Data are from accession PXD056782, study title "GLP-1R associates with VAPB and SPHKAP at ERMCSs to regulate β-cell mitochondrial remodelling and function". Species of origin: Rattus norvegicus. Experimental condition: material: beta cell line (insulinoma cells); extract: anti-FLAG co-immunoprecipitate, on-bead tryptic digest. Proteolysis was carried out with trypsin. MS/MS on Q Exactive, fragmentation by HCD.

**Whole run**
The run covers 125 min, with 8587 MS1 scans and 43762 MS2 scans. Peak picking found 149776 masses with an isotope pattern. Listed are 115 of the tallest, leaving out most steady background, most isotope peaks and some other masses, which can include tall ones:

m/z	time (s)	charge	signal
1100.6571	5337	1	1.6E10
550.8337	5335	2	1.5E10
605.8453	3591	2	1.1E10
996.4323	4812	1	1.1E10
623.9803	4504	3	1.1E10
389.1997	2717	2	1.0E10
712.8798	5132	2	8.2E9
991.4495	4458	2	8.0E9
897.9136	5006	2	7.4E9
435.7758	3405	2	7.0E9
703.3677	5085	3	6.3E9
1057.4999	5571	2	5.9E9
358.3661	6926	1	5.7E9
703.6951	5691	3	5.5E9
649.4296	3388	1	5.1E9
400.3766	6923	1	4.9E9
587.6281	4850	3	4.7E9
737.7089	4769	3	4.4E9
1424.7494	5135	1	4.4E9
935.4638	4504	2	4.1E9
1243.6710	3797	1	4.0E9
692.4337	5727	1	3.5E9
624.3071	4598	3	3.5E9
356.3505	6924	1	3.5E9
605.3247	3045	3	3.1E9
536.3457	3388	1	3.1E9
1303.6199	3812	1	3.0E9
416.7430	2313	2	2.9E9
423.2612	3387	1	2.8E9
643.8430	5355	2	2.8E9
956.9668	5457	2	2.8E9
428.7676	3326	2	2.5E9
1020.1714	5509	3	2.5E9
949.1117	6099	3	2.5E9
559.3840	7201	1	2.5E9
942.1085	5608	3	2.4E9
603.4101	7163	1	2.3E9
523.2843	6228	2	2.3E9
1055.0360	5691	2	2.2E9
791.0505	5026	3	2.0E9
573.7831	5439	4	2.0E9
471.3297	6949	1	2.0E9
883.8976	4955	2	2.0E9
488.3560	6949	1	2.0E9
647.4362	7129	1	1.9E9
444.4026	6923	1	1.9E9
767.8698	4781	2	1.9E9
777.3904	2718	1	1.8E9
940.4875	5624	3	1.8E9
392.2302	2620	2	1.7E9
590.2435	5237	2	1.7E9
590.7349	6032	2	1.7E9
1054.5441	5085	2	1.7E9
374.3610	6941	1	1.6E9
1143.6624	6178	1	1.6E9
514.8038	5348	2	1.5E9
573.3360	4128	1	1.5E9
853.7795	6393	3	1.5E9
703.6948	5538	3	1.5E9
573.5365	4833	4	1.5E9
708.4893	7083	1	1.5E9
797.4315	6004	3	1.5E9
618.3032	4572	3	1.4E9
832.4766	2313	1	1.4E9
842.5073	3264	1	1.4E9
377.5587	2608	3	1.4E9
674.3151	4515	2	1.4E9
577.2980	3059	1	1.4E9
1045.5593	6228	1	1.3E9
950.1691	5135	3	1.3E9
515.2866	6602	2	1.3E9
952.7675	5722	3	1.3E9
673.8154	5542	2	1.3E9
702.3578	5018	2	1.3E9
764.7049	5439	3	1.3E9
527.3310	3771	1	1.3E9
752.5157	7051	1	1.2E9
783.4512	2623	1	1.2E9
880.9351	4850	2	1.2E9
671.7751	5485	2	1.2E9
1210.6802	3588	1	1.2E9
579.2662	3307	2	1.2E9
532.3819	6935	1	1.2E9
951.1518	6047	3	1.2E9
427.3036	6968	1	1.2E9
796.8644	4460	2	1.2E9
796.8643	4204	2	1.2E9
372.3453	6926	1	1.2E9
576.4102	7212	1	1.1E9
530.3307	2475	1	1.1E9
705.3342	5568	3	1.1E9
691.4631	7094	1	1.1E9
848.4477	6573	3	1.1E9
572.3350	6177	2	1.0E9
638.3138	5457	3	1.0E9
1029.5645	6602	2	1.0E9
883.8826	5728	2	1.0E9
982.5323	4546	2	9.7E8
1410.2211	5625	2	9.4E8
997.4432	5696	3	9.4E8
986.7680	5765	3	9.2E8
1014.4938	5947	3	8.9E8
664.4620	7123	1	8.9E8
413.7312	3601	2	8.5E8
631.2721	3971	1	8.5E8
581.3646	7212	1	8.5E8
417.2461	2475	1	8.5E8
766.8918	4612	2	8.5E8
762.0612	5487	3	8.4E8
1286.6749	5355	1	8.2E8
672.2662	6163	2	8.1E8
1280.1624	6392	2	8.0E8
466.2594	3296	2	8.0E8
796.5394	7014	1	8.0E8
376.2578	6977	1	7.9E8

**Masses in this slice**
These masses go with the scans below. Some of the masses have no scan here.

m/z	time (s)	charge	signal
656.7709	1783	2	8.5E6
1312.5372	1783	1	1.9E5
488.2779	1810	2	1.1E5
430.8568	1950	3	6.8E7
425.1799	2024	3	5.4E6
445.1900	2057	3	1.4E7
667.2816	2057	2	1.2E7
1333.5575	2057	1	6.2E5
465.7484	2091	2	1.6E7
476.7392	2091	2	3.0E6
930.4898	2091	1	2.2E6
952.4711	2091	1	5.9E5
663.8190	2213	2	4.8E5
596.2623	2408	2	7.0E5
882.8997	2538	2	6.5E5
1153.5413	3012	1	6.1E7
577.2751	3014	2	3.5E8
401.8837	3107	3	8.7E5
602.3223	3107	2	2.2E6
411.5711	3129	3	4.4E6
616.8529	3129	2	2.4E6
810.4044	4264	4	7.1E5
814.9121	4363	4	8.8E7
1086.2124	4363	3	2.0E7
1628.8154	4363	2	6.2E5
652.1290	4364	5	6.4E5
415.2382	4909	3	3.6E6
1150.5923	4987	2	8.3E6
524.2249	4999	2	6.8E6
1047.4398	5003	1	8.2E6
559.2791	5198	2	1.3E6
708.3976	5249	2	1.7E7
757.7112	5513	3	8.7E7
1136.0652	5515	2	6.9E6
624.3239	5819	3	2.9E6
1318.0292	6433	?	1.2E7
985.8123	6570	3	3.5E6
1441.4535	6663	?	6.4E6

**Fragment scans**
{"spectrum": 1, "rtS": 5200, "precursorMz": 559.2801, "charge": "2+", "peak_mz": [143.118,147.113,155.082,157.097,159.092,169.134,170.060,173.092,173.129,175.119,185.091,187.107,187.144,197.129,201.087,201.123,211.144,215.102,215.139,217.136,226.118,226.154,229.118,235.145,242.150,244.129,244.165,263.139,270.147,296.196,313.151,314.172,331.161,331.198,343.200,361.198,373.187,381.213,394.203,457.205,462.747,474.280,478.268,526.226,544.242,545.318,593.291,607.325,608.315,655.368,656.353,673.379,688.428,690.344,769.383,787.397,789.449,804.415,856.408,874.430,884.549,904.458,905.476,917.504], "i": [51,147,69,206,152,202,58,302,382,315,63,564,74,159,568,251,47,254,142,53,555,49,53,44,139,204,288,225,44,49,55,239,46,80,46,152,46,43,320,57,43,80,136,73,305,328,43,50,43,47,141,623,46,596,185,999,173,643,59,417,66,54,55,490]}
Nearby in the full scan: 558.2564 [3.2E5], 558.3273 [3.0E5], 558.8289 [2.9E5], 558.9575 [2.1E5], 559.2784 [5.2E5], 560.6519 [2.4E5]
Fragment annotation: no ion series assigned
Candidates: no reliable match

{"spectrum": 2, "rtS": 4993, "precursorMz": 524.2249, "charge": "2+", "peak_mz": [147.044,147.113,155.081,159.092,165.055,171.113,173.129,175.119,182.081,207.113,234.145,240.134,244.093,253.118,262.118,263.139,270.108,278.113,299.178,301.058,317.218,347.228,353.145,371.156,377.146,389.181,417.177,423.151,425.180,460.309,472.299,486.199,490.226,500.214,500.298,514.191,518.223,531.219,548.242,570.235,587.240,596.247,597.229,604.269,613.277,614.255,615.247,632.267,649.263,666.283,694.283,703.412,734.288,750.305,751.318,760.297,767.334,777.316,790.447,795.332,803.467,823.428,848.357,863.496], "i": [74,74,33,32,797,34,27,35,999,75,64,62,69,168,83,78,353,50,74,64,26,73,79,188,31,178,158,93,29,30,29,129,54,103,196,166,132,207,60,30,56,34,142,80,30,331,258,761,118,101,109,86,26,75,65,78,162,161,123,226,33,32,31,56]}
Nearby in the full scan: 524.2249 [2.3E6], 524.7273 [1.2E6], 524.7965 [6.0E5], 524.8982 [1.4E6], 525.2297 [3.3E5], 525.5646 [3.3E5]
Fragment annotation: 182.081 [y1+], 253.118 [y2+], 371.156 [b4+], 518.223 [b5+], 632.267 [b6+], 795.332 [b7+], 353.145 [b4-H2O+], 500.214 [b5-H2O+], 614.255 [b6-H2O+], 777.316 [b7-H2O+], 848.357 [b8-H2O+], 171.113 [a2+], 490.226 [a5+], 604.269 [a6+], 767.334 [a7+], 155.081 [int. PG], 262.118 [int. FN], 270.108 [int. PGD], 278.113 [int. NY], 377.146 [int. DFN], 417.177 [int. PGDF], 425.180 [int. FNY], 531.219 [int. PGDFN], 694.283 [int. PGDFNY]
Candidates: {"TPGDFNYAY": 0.99}

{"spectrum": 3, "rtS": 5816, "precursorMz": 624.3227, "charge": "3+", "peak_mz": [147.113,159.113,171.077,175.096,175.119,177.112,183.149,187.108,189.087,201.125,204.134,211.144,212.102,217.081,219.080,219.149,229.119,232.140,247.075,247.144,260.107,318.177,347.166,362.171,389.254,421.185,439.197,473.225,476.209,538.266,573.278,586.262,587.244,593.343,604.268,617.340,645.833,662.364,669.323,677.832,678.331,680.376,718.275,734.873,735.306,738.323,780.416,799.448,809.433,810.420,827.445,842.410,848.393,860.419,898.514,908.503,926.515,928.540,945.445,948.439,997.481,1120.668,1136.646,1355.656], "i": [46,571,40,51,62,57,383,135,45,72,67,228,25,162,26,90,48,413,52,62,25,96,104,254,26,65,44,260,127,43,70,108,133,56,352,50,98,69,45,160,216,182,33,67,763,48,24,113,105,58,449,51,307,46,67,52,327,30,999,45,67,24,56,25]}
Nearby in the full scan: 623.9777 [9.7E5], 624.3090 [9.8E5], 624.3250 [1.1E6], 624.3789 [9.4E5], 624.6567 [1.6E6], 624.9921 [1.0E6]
Fragment annotation: 175.119 [y1+], 232.140 [y2+], 347.166 [y3+], 476.209 [y4+], 604.268 [y5+], 735.306 [y6+], 848.393 [y7+], 945.445 [y8+], 473.225 [y8++], 389.254 [b3+], 593.343 [b5+], 680.376 [b6+], 827.445 [b7+], 926.515 [b8+], 1136.646 [b10+], 586.262 [y5-H2O+], 587.244 [y5-NH3+], 718.275 [y6-NH3+], 662.364 [b6-H2O+], 809.433 [b7-H2O+], 810.420 [b7-NH3+], 908.503 [b8-H2O+], 799.448 [a7+], 898.514 [a8+], 183.149 [int. PL-CO], 211.144 [int. PL], 219.149 [int. FV-CO], 247.144 [int. FV], 260.107 [int. MQ], 439.197 [int. FGFS]
Candidates: {"KLFGFSFVPLMQEDGR": 0.99}

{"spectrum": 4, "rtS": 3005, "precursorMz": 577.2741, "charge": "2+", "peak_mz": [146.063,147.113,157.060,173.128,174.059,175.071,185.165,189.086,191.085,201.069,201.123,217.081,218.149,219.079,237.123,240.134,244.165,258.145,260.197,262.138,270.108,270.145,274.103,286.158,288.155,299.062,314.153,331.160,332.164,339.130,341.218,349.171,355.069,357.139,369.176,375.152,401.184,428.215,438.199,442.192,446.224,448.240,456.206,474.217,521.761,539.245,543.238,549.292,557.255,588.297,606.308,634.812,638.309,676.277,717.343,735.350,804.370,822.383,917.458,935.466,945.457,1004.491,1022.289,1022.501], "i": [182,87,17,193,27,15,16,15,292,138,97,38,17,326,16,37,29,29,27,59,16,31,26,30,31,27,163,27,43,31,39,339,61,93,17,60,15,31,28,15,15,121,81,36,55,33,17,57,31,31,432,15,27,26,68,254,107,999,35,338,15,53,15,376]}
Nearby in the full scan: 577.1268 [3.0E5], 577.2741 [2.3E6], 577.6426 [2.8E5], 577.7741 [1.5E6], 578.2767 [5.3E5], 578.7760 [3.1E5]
Fragment annotation: 147.113 [y1+], 262.138 [y2+], 349.171 [y3+], 448.240 [y4+], 549.292 [y5+], 606.308 [y6+], 735.350 [y7+], 822.383 [y8+], 935.466 [y9+], 1022.501 [y10+], 219.079 [b2+], 332.164 [b3+], 331.160 [y3-H2O+], 588.297 [y6-H2O+], 717.343 [y7-H2O+], 804.370 [y8-H2O+], 917.458 [y9-H2O+], 1004.491 [y10-H2O+], 201.069 [b2-H2O+], 314.153 [b3-H2O+], 401.184 [b4-H2O+], 191.085 [a2+], 173.128 [int. SI-CO], 189.086 [int. SE-CO], 201.123 [int. SI], 217.081 [int. SE], 240.134 [int. GTV-H2O], 258.145 [int. GTV], 270.145 [int. SIS-H2O], 274.103 [int. SEG], 288.155 [int. SIS], 375.152 [int. SEGT]
Candidates: {"MSISEGTVSDK": 0.99}

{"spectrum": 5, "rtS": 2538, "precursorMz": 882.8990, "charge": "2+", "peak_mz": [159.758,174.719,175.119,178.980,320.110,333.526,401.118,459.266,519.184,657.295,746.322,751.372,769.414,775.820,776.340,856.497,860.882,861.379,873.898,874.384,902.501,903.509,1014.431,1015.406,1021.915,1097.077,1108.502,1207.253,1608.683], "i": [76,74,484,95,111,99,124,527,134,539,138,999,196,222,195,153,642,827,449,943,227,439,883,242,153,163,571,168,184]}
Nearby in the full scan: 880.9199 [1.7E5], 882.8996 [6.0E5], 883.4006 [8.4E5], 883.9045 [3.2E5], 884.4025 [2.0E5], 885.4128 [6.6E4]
Fragment annotation: 175.119 [y1+], 459.266 [y4+], 751.372 [y6+], 1108.502 [y9+], 657.295 [b6+], 1014.431 [b9+], 873.898 [precursor-H2O++], 874.384 [precursor-NH3++]
Candidates: {"ITPAHDQNDYEVGQR with a sodium ion in place of a proton (+21.982 Da); the site is not settled": 0.40, "something else": 0.60}

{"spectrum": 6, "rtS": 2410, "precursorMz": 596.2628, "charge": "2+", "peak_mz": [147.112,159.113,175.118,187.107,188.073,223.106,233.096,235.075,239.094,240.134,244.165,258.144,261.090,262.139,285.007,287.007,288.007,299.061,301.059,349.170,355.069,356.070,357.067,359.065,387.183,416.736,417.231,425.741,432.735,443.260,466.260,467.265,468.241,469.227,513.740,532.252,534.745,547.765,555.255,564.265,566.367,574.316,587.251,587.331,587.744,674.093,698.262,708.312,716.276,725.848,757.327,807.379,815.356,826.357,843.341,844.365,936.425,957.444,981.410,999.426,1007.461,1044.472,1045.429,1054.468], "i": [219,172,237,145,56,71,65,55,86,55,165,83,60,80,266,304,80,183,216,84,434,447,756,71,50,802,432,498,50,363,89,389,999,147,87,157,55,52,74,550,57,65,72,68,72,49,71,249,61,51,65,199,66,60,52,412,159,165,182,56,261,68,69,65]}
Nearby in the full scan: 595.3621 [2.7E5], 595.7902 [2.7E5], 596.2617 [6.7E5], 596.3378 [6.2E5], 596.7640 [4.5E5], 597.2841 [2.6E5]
Fragment annotation: 147.112 [y1+], 262.139 [y2+], 349.170 [y3+], 757.327 [y7+], 844.365 [y8+], 957.444 [y9+], 1044.472 [y10+], 235.075 [b2+], 843.341 [b8+], 1045.429 [b10+], 532.252 [y5-NH3+], 826.357 [y8-H2O+], 513.740 [y10-H2O++], 981.410 [b10-CH4SO+], 815.356 [a8+], 564.265 [precursor-CH4SO++], 587.251 [precursor-H2O++], 587.744 [precursor-NH3++]
Candidates: {"M(ox)SISEGTVSDK and a sodium ion in place of a proton (+21.982 Da), position not fixed by the fragments": 0.40, "something else": 0.60}

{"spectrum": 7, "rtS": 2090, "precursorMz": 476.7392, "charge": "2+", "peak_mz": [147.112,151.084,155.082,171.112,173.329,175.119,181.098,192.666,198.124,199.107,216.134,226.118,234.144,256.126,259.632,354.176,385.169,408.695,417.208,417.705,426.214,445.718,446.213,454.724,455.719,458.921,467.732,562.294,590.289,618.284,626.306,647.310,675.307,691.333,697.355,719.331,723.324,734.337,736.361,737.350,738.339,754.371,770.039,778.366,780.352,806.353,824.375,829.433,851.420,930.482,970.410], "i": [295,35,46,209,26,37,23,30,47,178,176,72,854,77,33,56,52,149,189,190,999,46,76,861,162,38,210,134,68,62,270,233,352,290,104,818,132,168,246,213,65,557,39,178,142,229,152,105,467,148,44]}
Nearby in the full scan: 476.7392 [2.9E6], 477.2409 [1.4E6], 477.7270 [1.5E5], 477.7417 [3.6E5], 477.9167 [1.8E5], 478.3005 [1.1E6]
Fragment annotation: 147.112 [y1+], 234.144 [y2+], 385.169 [y3+], 626.306 [y5+], 754.371 [y6+], 851.420 [y7+], 426.214 [y7++], 199.107 [b2+], 719.331 [b6+], 216.134 [y2-H2O+], 736.361 [y6-H2O+], 417.208 [y7-H2O++], 417.705 [y7-NH3++], 181.098 [b2-H2O+], 171.112 [a2+], 691.333 [a6+], 467.732 [precursor-H2O++], 198.124 [int. PQ-CO], 226.118 [int. PQ], 354.176 [int. PQQ], 618.284 [int. PQQLE(na)]
Candidates: {"TPQQLESK, carrying a sodium ion in place of a proton (+21.982 Da) at an undetermined site": 0.90}

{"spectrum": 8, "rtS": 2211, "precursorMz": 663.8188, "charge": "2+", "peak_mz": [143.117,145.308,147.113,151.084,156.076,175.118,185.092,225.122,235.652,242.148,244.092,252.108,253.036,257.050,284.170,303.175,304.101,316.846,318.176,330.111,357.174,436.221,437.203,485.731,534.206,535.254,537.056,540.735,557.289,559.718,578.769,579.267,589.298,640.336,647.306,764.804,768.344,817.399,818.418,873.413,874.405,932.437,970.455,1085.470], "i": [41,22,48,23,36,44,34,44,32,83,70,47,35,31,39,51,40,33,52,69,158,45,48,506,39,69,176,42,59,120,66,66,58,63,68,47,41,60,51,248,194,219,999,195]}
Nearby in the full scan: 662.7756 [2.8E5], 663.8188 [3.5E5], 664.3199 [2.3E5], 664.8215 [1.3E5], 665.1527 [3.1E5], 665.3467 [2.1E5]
Fragment annotation: 175.118 [y1+], 303.175 [y2+], 647.306 [y5+], 437.203 [y7++], 970.455 [y8+], 485.731 [y8++], 1085.470 [y9+], 242.148 [b2+], 357.174 [b3+], 225.122 [b2-NH3+], 436.221 [b4-H2O+], 244.092 [int. QD]
Candidates: {"IQDPPESQEQR": 0.99}

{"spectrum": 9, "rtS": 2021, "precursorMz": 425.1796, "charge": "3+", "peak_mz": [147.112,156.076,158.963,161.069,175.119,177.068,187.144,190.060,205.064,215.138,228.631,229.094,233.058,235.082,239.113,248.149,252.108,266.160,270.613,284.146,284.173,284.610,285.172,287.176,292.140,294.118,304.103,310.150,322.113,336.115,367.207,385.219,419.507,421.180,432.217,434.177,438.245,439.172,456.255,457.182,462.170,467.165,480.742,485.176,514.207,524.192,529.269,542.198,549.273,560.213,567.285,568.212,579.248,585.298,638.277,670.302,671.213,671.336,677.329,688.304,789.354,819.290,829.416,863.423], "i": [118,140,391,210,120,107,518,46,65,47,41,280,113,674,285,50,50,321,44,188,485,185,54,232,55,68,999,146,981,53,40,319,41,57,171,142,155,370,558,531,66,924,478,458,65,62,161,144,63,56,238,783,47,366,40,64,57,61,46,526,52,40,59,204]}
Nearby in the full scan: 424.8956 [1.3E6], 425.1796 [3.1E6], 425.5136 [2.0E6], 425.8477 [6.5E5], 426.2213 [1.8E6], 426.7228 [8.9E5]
Fragment annotation: 147.112 [y1+], 284.173 [y2+], 385.219 [y3+], 456.255 [y4+], 228.631 [y4++], 585.298 [y5+], 688.304 [y6+], 789.354 [y7+], 235.082 [b2+], 322.113 [b3+], 485.176 [b4+], 266.160 [y2-H2O+], 367.207 [y3-H2O+], 438.245 [y4-H2O+], 567.285 [y5-H2O+], 284.146 [y5-H2O++], 670.302 [y6-H2O+], 304.103 [b3-H2O+], 467.165 [b4-H2O+], 568.212 [b5-H2O+], 284.610 [b5-H2O++], 336.115 [b6-H2O++], 294.118 [a3+], 457.182 [a4+], 419.507 [precursor-NH3+++], 177.068 [int. TC-CO], 205.064 [int. TC], 233.058 [int. CE], 239.113 [int. TH], 292.140 [int. ATH-H2O], 310.150 [int. ATH]
Candidates: {"HN(-nh3)SYTCEATHK": 0.70, "something else": 0.30}

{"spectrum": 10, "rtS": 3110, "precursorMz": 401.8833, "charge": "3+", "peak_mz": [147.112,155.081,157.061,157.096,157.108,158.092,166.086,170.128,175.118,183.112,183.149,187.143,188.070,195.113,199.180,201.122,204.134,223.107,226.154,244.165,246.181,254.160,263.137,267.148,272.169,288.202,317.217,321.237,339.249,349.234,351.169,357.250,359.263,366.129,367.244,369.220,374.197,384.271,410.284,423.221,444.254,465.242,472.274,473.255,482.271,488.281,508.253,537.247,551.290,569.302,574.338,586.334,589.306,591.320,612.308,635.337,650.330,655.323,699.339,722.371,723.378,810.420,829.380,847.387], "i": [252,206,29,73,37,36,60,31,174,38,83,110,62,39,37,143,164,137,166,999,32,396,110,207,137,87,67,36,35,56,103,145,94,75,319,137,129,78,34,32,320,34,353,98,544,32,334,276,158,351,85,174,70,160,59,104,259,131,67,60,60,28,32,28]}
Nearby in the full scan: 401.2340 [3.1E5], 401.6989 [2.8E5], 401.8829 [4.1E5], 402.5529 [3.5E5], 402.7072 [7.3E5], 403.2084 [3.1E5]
Fragment annotation: 147.112 [y1+], 244.165 [y2+], 357.250 [y3+], 472.274 [y4+], 635.337 [y5+], 722.371 [y6+], 254.160 [b2+], 367.244 [b3+], 482.271 [b4+], 569.302 [b5+], 847.387 [b7+], 226.154 [y2-H2O+], 349.234 [b3-H2O+], 175.118 [b3-H2O++], 465.242 [b4-NH3+], 551.290 [b5-H2O+], 829.380 [b7-H2O+], 339.249 [a3+], 366.129 [int. DSY]
Candidates: {"RPIDSYDLPK": 0.99}

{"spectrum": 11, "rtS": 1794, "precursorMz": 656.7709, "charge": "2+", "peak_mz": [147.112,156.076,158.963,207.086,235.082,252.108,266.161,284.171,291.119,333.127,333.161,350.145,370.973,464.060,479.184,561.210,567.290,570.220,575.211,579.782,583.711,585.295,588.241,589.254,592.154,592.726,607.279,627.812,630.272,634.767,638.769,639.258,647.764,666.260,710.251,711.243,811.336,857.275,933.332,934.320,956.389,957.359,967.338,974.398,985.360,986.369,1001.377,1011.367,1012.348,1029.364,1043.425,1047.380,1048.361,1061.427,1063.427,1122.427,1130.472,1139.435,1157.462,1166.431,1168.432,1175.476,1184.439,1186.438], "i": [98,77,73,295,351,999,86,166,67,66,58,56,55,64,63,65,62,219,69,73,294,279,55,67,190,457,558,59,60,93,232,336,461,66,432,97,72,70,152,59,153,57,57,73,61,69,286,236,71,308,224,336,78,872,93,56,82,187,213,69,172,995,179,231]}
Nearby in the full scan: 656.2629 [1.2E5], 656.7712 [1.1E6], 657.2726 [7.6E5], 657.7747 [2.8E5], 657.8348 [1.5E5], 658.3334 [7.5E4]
Fragment annotation: 147.112 [y1+], 284.171 [y2+], 607.279 [y5+], 811.336 [y7+], 974.398 [y8+], 1061.427 [y9+], 1175.476 [y10+], 588.241 [y10++], 252.108 [b2+], 857.275 [b7+], 1029.364 [b9+], 1166.431 [b10+], 583.711 [b10++], 266.161 [y2-H2O+], 956.389 [y8-H2O+], 957.359 [y8-NH3+], 479.184 [y8-NH3++], 1043.425 [y9-H2O+], 1157.462 [y10-H2O+], 235.082 [b2-NH3+], 1011.367 [b9-H2O+], 1012.348 [b9-NH3+], 575.211 [b10-NH3++], 1001.377 [a9+], 647.764 [precursor-H2O++]
Candidates: {"HNSYTCEATHK + a sodium ion in place of a proton (+21.982 Da) (site open)": 0.90}

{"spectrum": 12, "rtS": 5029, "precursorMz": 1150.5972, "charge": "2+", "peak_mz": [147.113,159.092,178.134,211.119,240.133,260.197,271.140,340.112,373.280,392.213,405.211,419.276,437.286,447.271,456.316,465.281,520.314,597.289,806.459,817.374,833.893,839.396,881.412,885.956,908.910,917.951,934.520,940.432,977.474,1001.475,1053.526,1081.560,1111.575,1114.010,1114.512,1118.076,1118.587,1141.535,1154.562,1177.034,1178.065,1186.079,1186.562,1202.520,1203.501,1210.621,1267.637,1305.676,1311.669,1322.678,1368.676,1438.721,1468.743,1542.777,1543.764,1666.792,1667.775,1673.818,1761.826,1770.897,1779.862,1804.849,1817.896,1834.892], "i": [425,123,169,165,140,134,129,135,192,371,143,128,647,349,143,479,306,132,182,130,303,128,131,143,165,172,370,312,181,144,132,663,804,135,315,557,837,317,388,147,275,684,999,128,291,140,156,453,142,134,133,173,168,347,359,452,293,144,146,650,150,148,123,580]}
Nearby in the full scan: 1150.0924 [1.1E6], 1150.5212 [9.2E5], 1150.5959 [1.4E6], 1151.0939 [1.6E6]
Fragment annotation: no ion series assigned
Candidates: unknown

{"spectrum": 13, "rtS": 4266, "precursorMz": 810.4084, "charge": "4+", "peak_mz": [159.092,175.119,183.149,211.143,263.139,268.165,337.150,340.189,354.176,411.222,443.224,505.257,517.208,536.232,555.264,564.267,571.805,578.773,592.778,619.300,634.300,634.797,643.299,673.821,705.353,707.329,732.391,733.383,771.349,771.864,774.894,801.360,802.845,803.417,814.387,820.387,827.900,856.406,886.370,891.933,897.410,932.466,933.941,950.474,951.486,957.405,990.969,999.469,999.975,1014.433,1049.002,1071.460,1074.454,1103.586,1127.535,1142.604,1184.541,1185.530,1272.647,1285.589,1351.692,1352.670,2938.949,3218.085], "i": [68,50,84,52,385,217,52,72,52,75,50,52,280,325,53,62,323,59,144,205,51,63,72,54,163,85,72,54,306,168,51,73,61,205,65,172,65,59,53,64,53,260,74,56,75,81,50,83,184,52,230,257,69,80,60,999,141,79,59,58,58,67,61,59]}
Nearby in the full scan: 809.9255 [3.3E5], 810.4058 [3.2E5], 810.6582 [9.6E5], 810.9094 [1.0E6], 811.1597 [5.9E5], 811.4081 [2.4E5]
Fragment annotation: 505.257 [y4+], 619.300 [y5+], 732.391 [y6+], 803.417 [y7+], 932.466 [y8+], 1142.604 [y10+], 571.805 [y10++], 886.370 [b8+], 957.405 [b9+], 1014.433 [b10+], 1071.460 [b11+], 536.232 [b11++], 1184.541 [b12+], 592.778 [b12++], 1285.589 [b13+], 643.299 [b13++], 707.329 [b14++], 771.349 [b15++], 827.900 [b16++], 856.406 [b17++], 891.933 [b18++], 999.469 [b20++], 1049.002 [b21++], 634.300 [b13-H2O++], 634.797 [b13-NH3++], 933.941 [b19-NH3++], 990.969 [b20-NH3++], 183.149 [int. PL-CO], 211.143 [int. PL], 340.189 [int. PLE], 411.222 [int. PLEA], 999.975 [b20++ iso1]
Candidates: {"HTHVQD(-h2o)GEAGGITQQIGATNVPLEAINEQTK": 0.50, "HTHVQDGE(-h2o)AGGITQQIGATNVPLEAINEQTK": 0.25, "HT(-h2o)HVQDGEAGGITQQIGATNVPLEAINEQTK": 0.05, "something else": 0.20}

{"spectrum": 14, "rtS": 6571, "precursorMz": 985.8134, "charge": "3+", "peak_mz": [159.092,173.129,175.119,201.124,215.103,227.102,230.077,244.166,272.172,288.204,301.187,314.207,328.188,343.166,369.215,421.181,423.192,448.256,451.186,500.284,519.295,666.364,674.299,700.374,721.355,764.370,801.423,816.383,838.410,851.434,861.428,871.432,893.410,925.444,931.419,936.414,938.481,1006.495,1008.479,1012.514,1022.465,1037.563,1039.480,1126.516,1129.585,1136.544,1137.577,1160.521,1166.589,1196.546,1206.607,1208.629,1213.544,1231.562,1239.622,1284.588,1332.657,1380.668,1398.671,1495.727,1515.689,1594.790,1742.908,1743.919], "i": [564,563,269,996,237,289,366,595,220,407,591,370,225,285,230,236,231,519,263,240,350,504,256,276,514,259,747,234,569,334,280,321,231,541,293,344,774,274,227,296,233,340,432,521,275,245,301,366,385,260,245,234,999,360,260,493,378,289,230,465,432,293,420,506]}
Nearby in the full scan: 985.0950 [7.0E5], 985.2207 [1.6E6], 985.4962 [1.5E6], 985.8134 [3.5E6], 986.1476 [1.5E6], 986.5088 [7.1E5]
Fragment annotation: 244.166 [y2+], 301.187 [y3+], 448.256 [y4+], 519.295 [y5+], 666.364 [y6+], 838.410 [y8+], 925.444 [y9+], 1039.480 [y10+], 1126.516 [y11+], 1213.544 [y12+], 1284.588 [y13+], 201.124 [b2+], 314.207 [b3+], 764.370 [y7-NH3+], 1022.465 [y10-NH3+], 500.284 [b5-H2O+], 1006.495 [b11-H2O+], 1206.607 [b13-H2O+], 173.129 [a2+]
Candidates: {"TVLFGFGSGTGLSFADLASSNSGDFAFGPK picked at isotope +1": 0.90}

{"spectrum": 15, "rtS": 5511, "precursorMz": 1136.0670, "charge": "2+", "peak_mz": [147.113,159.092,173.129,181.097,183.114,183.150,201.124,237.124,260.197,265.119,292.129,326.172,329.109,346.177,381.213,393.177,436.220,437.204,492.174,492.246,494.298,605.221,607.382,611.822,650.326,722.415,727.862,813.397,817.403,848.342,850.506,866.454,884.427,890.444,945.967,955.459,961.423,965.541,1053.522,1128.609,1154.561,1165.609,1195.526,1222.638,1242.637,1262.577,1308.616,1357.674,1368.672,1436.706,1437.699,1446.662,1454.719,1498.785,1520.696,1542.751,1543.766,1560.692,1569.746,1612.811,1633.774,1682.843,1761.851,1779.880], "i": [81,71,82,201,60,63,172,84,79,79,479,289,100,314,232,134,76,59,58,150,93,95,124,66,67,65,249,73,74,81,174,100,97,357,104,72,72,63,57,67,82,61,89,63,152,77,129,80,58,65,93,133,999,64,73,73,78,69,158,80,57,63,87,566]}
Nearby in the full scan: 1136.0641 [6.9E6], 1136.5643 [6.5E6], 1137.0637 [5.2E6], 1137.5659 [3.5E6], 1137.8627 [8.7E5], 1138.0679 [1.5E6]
Fragment annotation: 147.113 [y1+], 260.197 [y2+], 494.298 [y4+], 607.382 [y5+], 722.415 [y6+], 850.506 [y7+], 965.541 [y8+], 1242.637 [y10+], 1357.674 [y11+], 1454.719 [y12+], 727.862 [y12++], 1569.746 [y13+], 1682.843 [y14+], 1779.880 [y15+], 890.444 [y15++], 201.124 [b2+], 492.246 [b4+], 817.403 [b7+], 1436.706 [y12-H2O+], 1437.699 [y12-NH3+], 945.967 [y16-NH3++], 183.114 [b2-H2O+], 346.177 [b3-H2O+], 173.129 [a2+], 237.124 [int. TY-CO], 265.119 [int. TY], 292.129 [int. YQ], 326.172 [int. PLD], 393.177 [int. TYQ], 605.221 [int. PDNYD]
Candidates: {"VTYQPLDPDNYDKDLSFIK": 0.99}

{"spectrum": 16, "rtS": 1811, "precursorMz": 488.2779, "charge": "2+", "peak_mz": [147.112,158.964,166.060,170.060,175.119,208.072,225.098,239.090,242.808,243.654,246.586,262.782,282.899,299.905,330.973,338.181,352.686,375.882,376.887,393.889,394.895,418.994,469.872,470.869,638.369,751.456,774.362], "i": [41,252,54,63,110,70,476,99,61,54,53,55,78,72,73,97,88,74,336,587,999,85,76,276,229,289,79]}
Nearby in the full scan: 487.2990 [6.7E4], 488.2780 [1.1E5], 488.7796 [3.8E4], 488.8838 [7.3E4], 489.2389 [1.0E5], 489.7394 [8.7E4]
Fragment annotation: 175.119 [y1+], 638.369 [y5+], 751.456 [y6+], 225.098 [b2+], 338.181 [b3+]
Candidates: {"SHLVVHQR": 0.85, "something else": 0.15}

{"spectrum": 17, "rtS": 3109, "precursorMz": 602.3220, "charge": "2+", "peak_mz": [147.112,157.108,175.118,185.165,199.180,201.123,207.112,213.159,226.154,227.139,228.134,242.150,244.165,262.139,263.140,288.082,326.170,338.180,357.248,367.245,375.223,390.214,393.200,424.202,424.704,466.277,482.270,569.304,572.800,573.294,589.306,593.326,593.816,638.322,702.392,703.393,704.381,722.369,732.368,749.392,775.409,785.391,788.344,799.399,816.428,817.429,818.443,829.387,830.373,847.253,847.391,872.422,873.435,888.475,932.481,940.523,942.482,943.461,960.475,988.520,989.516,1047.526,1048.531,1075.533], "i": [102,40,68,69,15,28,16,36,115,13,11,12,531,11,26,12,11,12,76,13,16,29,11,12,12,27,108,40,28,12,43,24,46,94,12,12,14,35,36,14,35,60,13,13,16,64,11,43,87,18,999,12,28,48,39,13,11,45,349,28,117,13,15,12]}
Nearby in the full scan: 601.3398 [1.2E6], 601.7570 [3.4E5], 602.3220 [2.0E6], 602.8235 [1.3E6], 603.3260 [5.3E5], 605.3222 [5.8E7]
The same neutral mass as scan 10, in a different charge state and at about the same time. Shared peaks include scan 10's b3+, b4+, b5+, b7+, y1+, y2+, y3+ and y6+.
Fragment annotation: 147.112 [y1+], 244.165 [y2+], 357.248 [y3+], 722.369 [y6+], 1047.526 [y9+], 367.245 [b3+], 482.270 [b4+], 569.304 [b5+], 732.368 [b6+], 847.391 [b7+], 424.202 [b7++], 960.475 [b8+], 226.154 [y2-H2O+], 227.139 [y2-NH3+], 829.387 [b7-H2O+], 932.481 [a8+], 326.170 [int. PID], 424.704 [b7++ iso1], 1048.531 [y9+ iso1]
Candidates: {"RPIDSYDLPK": 0.99}

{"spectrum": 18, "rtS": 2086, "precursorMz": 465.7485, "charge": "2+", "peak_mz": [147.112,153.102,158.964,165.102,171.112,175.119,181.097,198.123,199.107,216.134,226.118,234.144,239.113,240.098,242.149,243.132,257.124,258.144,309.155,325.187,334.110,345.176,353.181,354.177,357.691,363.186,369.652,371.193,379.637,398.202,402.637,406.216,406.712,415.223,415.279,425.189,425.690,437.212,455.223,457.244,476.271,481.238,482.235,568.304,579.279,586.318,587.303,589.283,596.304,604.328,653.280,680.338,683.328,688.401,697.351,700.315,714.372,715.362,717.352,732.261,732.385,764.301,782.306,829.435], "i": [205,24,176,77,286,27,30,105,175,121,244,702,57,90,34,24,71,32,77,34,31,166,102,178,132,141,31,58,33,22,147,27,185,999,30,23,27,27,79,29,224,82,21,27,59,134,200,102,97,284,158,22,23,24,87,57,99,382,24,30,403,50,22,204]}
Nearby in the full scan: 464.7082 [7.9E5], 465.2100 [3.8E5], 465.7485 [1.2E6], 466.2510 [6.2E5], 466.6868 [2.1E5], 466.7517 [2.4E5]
Relative to scan 7, the neutral mass is about 21.98 Da lighter. The peaks in common include scan 7's b2+, y1+ and y2+. Shifted by that mass: scan 7's b6+ to 697.351, y3+ to 363.186, y5+ to 604.328, y6+ to 732.385, y7+ to 829.435.
Fragment annotation: 147.112 [y1+], 234.144 [y2+], 363.186 [y3+], 476.271 [y4+], 604.328 [y5+], 732.385 [y6+], 829.435 [y7+], 415.223 [y7++], 199.107 [b2+], 455.223 [b4+], 568.304 [b5+], 697.351 [b6+], 216.134 [y2-H2O+], 345.176 [y3-H2O+], 586.318 [y5-H2O+], 587.303 [y5-NH3+], 714.372 [y6-H2O+], 715.362 [y6-NH3+], 357.691 [y6-H2O++], 406.216 [y7-H2O++], 406.712 [y7-NH3++], 181.097 [b2-H2O+], 309.155 [b3-H2O+], 437.212 [b4-H2O+], 171.112 [a2+], 198.123 [int. PQ-CO], 226.118 [int. PQ], 242.149 [int. QL], 243.132 [int. LE], 257.124 [int. QQ], 353.181 [int. QLE-H2O], 354.177 [int. PQQ], 371.193 [int. QLE], 596.304 [int. PQQLE]
Candidates: {"TPQQLESK": 0.99}

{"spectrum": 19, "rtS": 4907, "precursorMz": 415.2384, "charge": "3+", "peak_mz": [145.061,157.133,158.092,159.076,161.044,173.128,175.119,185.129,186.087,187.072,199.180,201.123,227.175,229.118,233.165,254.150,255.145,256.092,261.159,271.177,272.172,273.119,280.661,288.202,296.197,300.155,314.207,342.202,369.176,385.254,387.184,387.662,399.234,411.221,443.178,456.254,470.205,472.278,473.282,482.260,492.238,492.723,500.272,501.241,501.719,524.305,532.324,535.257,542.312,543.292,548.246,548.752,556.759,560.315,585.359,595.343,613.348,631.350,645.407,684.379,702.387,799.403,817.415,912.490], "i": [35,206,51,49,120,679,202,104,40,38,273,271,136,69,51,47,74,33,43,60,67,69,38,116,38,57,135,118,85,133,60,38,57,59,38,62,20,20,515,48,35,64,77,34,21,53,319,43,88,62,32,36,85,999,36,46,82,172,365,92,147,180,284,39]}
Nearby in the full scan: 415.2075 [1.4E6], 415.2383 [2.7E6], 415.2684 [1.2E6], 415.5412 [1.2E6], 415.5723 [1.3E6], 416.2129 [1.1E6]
Fragment annotation: 175.119 [y1+], 288.202 [y2+], 473.282 [y4+], 560.315 [y5+], 280.661 [y5++], 631.350 [y6+], 702.387 [y7+], 817.415 [y8+], 201.123 [b2+], 314.207 [b3+], 542.312 [b5+], 158.092 [y1-NH3+], 271.177 [y2-NH3+], 399.234 [y3-NH3+], 456.254 [y4-NH3+], 543.292 [y5-NH3+], 684.379 [y7-H2O+], 799.403 [y8-H2O+], 912.490 [y9-H2O+], 296.197 [b3-H2O+], 524.305 [b5-H2O+], 595.343 [b6-H2O+], 173.128 [a2+], 145.061 [int. SG], 159.076 [int. AS], 186.087 [int. GQ], 187.072 [int. DA], 199.180 [int. LL-CO], 227.175 [int. LL], 229.118 [int. LD], 273.119 [int. SGQ], 300.155 [int. LDA], 342.202 [int. LLD]
Candidates: {"SLLLDAASGQLR": 0.99}

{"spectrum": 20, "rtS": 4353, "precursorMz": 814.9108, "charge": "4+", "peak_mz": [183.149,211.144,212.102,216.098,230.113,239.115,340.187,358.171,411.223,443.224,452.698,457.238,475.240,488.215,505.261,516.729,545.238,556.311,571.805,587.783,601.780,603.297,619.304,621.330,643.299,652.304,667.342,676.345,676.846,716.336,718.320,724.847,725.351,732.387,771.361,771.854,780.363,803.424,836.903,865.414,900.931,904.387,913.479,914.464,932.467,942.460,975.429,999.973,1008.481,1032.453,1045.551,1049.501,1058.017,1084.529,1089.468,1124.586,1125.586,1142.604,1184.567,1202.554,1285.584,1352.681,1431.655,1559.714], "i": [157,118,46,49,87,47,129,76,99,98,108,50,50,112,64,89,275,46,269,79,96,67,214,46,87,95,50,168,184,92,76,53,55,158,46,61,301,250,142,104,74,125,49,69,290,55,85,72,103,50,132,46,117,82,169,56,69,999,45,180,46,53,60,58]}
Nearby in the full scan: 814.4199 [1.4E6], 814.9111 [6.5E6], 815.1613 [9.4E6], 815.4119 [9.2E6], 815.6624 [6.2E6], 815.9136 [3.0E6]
Fragment annotation: 505.261 [y4+], 619.304 [y5+], 732.387 [y6+], 803.424 [y7+], 932.467 [y8+], 1045.551 [y9+], 1142.604 [y10+], 571.805 [y10++], 913.479 [y17++], 239.115 [b2+], 475.240 [b4+], 603.297 [b5+], 718.320 [b6+], 904.387 [b8+], 452.698 [b8++], 975.429 [b9+], 488.215 [b9++], 1032.453 [b10+], 516.729 [b10++], 1089.468 [b11+], 545.238 [b11++], 1202.554 [b12+], 601.780 [b12++], 652.304 [b13++], 1431.655 [b14+], 716.336 [b14++], 1559.714 [b15+], 780.363 [b15++], 836.903 [b16++], 865.414 [b17++], 900.931 [b18++], 1008.481 [b20++], 1058.017 [b21++], 914.464 [y8-H2O+], 1124.586 [y10-H2O+], 1125.586 [y10-NH3+], 1285.584 [b13-H2O+], 643.299 [b13-H2O++], 771.361 [b15-H2O++], 771.854 [b15-NH3++], 942.460 [b19-H2O++], 999.973 [b20-NH3++], 1049.501 [b21-NH3++], 183.149 [int. PL-CO], 211.144 [int. PL], 212.102 [int. TQ-H2O], 216.098 [int. TN], 230.113 [int. TQ], 340.187 [int. PLE], 358.171 [int. TQQ], 411.223 [int. PLEA]
Candidates: {"HTHVQDGEAGGITQQIGATNVPLEAINEQTK": 0.99}

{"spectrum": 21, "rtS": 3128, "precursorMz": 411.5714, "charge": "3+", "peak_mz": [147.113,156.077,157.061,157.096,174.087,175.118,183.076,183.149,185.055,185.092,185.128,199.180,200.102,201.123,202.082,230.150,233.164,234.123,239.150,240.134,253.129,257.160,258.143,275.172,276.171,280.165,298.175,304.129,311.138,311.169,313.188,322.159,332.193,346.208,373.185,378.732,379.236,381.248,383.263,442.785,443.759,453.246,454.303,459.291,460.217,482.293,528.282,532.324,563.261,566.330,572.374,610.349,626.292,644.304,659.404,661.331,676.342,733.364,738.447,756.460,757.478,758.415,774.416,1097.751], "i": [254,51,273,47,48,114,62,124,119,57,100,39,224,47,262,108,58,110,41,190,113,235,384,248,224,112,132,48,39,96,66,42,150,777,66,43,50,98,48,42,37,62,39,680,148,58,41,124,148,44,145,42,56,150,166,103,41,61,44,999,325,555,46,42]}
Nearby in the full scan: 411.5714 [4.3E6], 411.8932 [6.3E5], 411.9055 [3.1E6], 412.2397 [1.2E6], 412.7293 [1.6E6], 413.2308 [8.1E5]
Fragment annotation: 147.113 [y1+], 275.172 [y2+], 346.208 [y3+], 459.291 [y4+], 230.150 [y4++], 572.374 [y5+], 659.404 [y6+], 756.460 [y7+], 378.732 [y7++], 442.785 [y8++], 202.082 [b2+], 661.331 [b6+], 774.416 [b7+], 257.160 [y2-H2O+], 258.143 [y2-NH3+], 738.447 [y7-H2O+], 185.055 [b2-NH3+], 460.217 [b4-NH3+], 644.304 [b6-NH3+], 322.159 [b6-H2O++], 174.087 [a2+], 157.096 [int. PS-CO], 185.092 [int. PS], 185.128 [int. LA], 200.102 [int. AQ], 201.123 [int. SL], 276.171 [int. FK], 280.165 [int. PSL-H2O], 298.175 [int. PSL], 313.188 [int. KPS], 482.293 [int. PSLLA]
Candidates: {"SNFKPSLLAQK": 0.99}

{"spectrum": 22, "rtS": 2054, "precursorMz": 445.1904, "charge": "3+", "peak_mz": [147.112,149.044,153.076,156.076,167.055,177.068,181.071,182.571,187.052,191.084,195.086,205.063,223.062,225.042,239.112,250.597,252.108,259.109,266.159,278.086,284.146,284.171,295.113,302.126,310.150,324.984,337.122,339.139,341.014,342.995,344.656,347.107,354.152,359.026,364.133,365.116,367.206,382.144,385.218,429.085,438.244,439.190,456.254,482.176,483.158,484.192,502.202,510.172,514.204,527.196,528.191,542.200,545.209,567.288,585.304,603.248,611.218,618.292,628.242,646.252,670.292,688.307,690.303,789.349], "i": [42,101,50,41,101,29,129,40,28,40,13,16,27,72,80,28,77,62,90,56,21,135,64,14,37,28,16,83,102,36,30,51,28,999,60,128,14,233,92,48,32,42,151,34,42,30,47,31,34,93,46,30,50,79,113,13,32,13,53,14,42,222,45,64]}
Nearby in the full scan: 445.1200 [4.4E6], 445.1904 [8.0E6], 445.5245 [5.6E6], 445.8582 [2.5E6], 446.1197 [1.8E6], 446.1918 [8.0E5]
Fragment annotation: 147.112 [y1+], 284.171 [y2+], 385.218 [y3+], 456.254 [y4+], 585.304 [y5+], 688.307 [y6+], 344.656 [y6++], 789.349 [y7+], 181.071 [b1+], 295.113 [b2+], 382.144 [b3+], 545.209 [b4+], 646.252 [b5+], 266.159 [y2-H2O+], 367.206 [y3-H2O+], 438.244 [y4-H2O+], 567.288 [y5-H2O+], 284.146 [y5-H2O++], 670.292 [y6-H2O+], 278.086 [b2-NH3+], 364.133 [b3-H2O+], 365.116 [b3-NH3+], 182.571 [b3-H2O++], 527.196 [b4-H2O+], 628.242 [b5-H2O+], 153.076 [a1+], 354.152 [a3+], 439.190 [precursor-H2O+++], 177.068 [int. TC-CO], 187.052 [int. TC-H2O], 205.063 [int. TC], 239.112 [int. TH], 310.150 [int. ATH]
Candidates: {"(carb)-HNSYTCEATHK": 0.90}

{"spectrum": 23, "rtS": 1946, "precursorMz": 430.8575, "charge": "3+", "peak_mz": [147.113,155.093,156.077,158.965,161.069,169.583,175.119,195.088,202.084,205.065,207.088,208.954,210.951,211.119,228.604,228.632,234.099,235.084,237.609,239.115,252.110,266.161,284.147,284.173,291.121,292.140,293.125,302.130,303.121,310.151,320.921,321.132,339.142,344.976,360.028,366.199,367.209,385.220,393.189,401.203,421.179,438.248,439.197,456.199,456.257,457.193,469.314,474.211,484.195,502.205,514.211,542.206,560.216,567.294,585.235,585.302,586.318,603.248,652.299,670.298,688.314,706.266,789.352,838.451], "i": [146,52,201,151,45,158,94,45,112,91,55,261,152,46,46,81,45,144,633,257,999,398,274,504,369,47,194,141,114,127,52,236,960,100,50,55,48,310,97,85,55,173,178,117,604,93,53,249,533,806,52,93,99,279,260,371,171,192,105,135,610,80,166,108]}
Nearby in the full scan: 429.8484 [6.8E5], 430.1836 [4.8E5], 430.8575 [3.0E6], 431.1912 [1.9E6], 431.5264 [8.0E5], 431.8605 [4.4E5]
Against scan 11, the neutral mass is about 21.98 Da lighter. Recurring here: that scan's b2+, y1+ and y2+. Moved by the same mass: scan 11's y5+ to 585.302, y7+ to 789.352.
Fragment annotation: 147.113 [y1+], 284.173 [y2+], 385.220 [y3+], 456.257 [y4+], 228.632 [y4++], 585.302 [y5+], 688.314 [y6+], 789.352 [y7+], 252.110 [b2+], 339.142 [b3+], 502.205 [b4+], 603.248 [b5+], 302.130 [b5++], 706.266 [b6+], 266.161 [y2-H2O+], 367.209 [y3-H2O+], 438.248 [y4-H2O+], 567.294 [y5-H2O+], 284.147 [y5-H2O++], 670.298 [y6-H2O+], 234.099 [b2-H2O+], 235.084 [b2-NH3+], 321.132 [b3-H2O+], 161.069 [b3-H2O++], 484.195 [b4-H2O+], 293.125 [b5-H2O++], 474.211 [a4+], 202.084 [int. NS], 205.065 [int. TC], 211.119 [int. TH-CO], 239.115 [int. TH], 292.140 [int. ATH-H2O], 310.151 [int. ATH], 439.197 [int. EATH]
Candidates: {"HNSYTCEATHK": 0.99}

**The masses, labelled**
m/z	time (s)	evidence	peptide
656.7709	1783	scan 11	HNSYTCEATHK plus a sodium ion in place of a proton (+21.982 Da), site not determined
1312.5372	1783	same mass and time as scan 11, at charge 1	HNSYTCEATHK with a sodium ion in place of a proton (+21.982 Da) (unlocalised)
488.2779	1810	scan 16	SHLVVHQR
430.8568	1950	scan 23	HNSYTCEATHK
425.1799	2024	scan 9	HN(-nh3)SYTCEATHK (uncertain)
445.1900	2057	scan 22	(carb)-HNSYTCEATHK
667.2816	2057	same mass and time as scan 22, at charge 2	(carb)-HNSYTCEATHK
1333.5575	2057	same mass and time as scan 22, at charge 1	(carb)-HNSYTCEATHK
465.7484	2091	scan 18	TPQQLESK
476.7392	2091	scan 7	TPQQLESK, carrying a sodium ion in place of a proton (+21.982 Da) at an undetermined site
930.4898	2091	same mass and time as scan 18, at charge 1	TPQQLESK
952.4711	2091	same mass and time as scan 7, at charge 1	TPQQLESK with a sodium ion in place of a proton (+21.982 Da) (unlocalised)
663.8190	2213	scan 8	IQDPPESQEQR
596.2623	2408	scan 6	M(ox)SISEGTVSDK, carrying a sodium ion in place of a proton (+21.982 Da) at an undetermined site (only a guess)
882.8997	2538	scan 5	ITPAHDQNDYEVGQR with a sodium ion in place of a proton (+21.982 Da); the site is not settled (only a guess)
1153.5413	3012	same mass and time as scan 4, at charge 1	MSISEGTVSDK
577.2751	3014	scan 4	MSISEGTVSDK
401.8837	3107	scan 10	RPIDSYDLPK
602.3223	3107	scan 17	RPIDSYDLPK
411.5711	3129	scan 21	SNFKPSLLAQK
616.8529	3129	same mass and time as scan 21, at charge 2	SNFKPSLLAQK
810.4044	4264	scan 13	HTHVQD(-h2o)GEAGGITQQIGATNVPLEAINEQTK (site uncertain)
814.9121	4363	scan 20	HTHVQDGEAGGITQQIGATNVPLEAINEQTK
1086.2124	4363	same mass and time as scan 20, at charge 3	HTHVQDGEAGGITQQIGATNVPLEAINEQTK
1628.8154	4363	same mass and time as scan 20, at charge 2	HTHVQDGEAGGITQQIGATNVPLEAINEQTK
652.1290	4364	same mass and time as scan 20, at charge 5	HTHVQDGEAGGITQQIGATNVPLEAINEQTK
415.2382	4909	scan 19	SLLLDAASGQLR
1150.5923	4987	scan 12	unlabelled
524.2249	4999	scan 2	TPGDFNYAY
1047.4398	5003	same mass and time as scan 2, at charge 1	TPGDFNYAY
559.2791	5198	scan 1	unlabelled
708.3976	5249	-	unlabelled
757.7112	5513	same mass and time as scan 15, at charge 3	VTYQPLDPDNYDKDLSFIK
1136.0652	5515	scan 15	VTYQPLDPDNYDKDLSFIK
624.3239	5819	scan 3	KLFGFSFVPLMQEDGR
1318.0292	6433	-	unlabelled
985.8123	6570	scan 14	TVLFGFGSGTGLSFADLASSNSGDFAFGPK picked at isotope +1
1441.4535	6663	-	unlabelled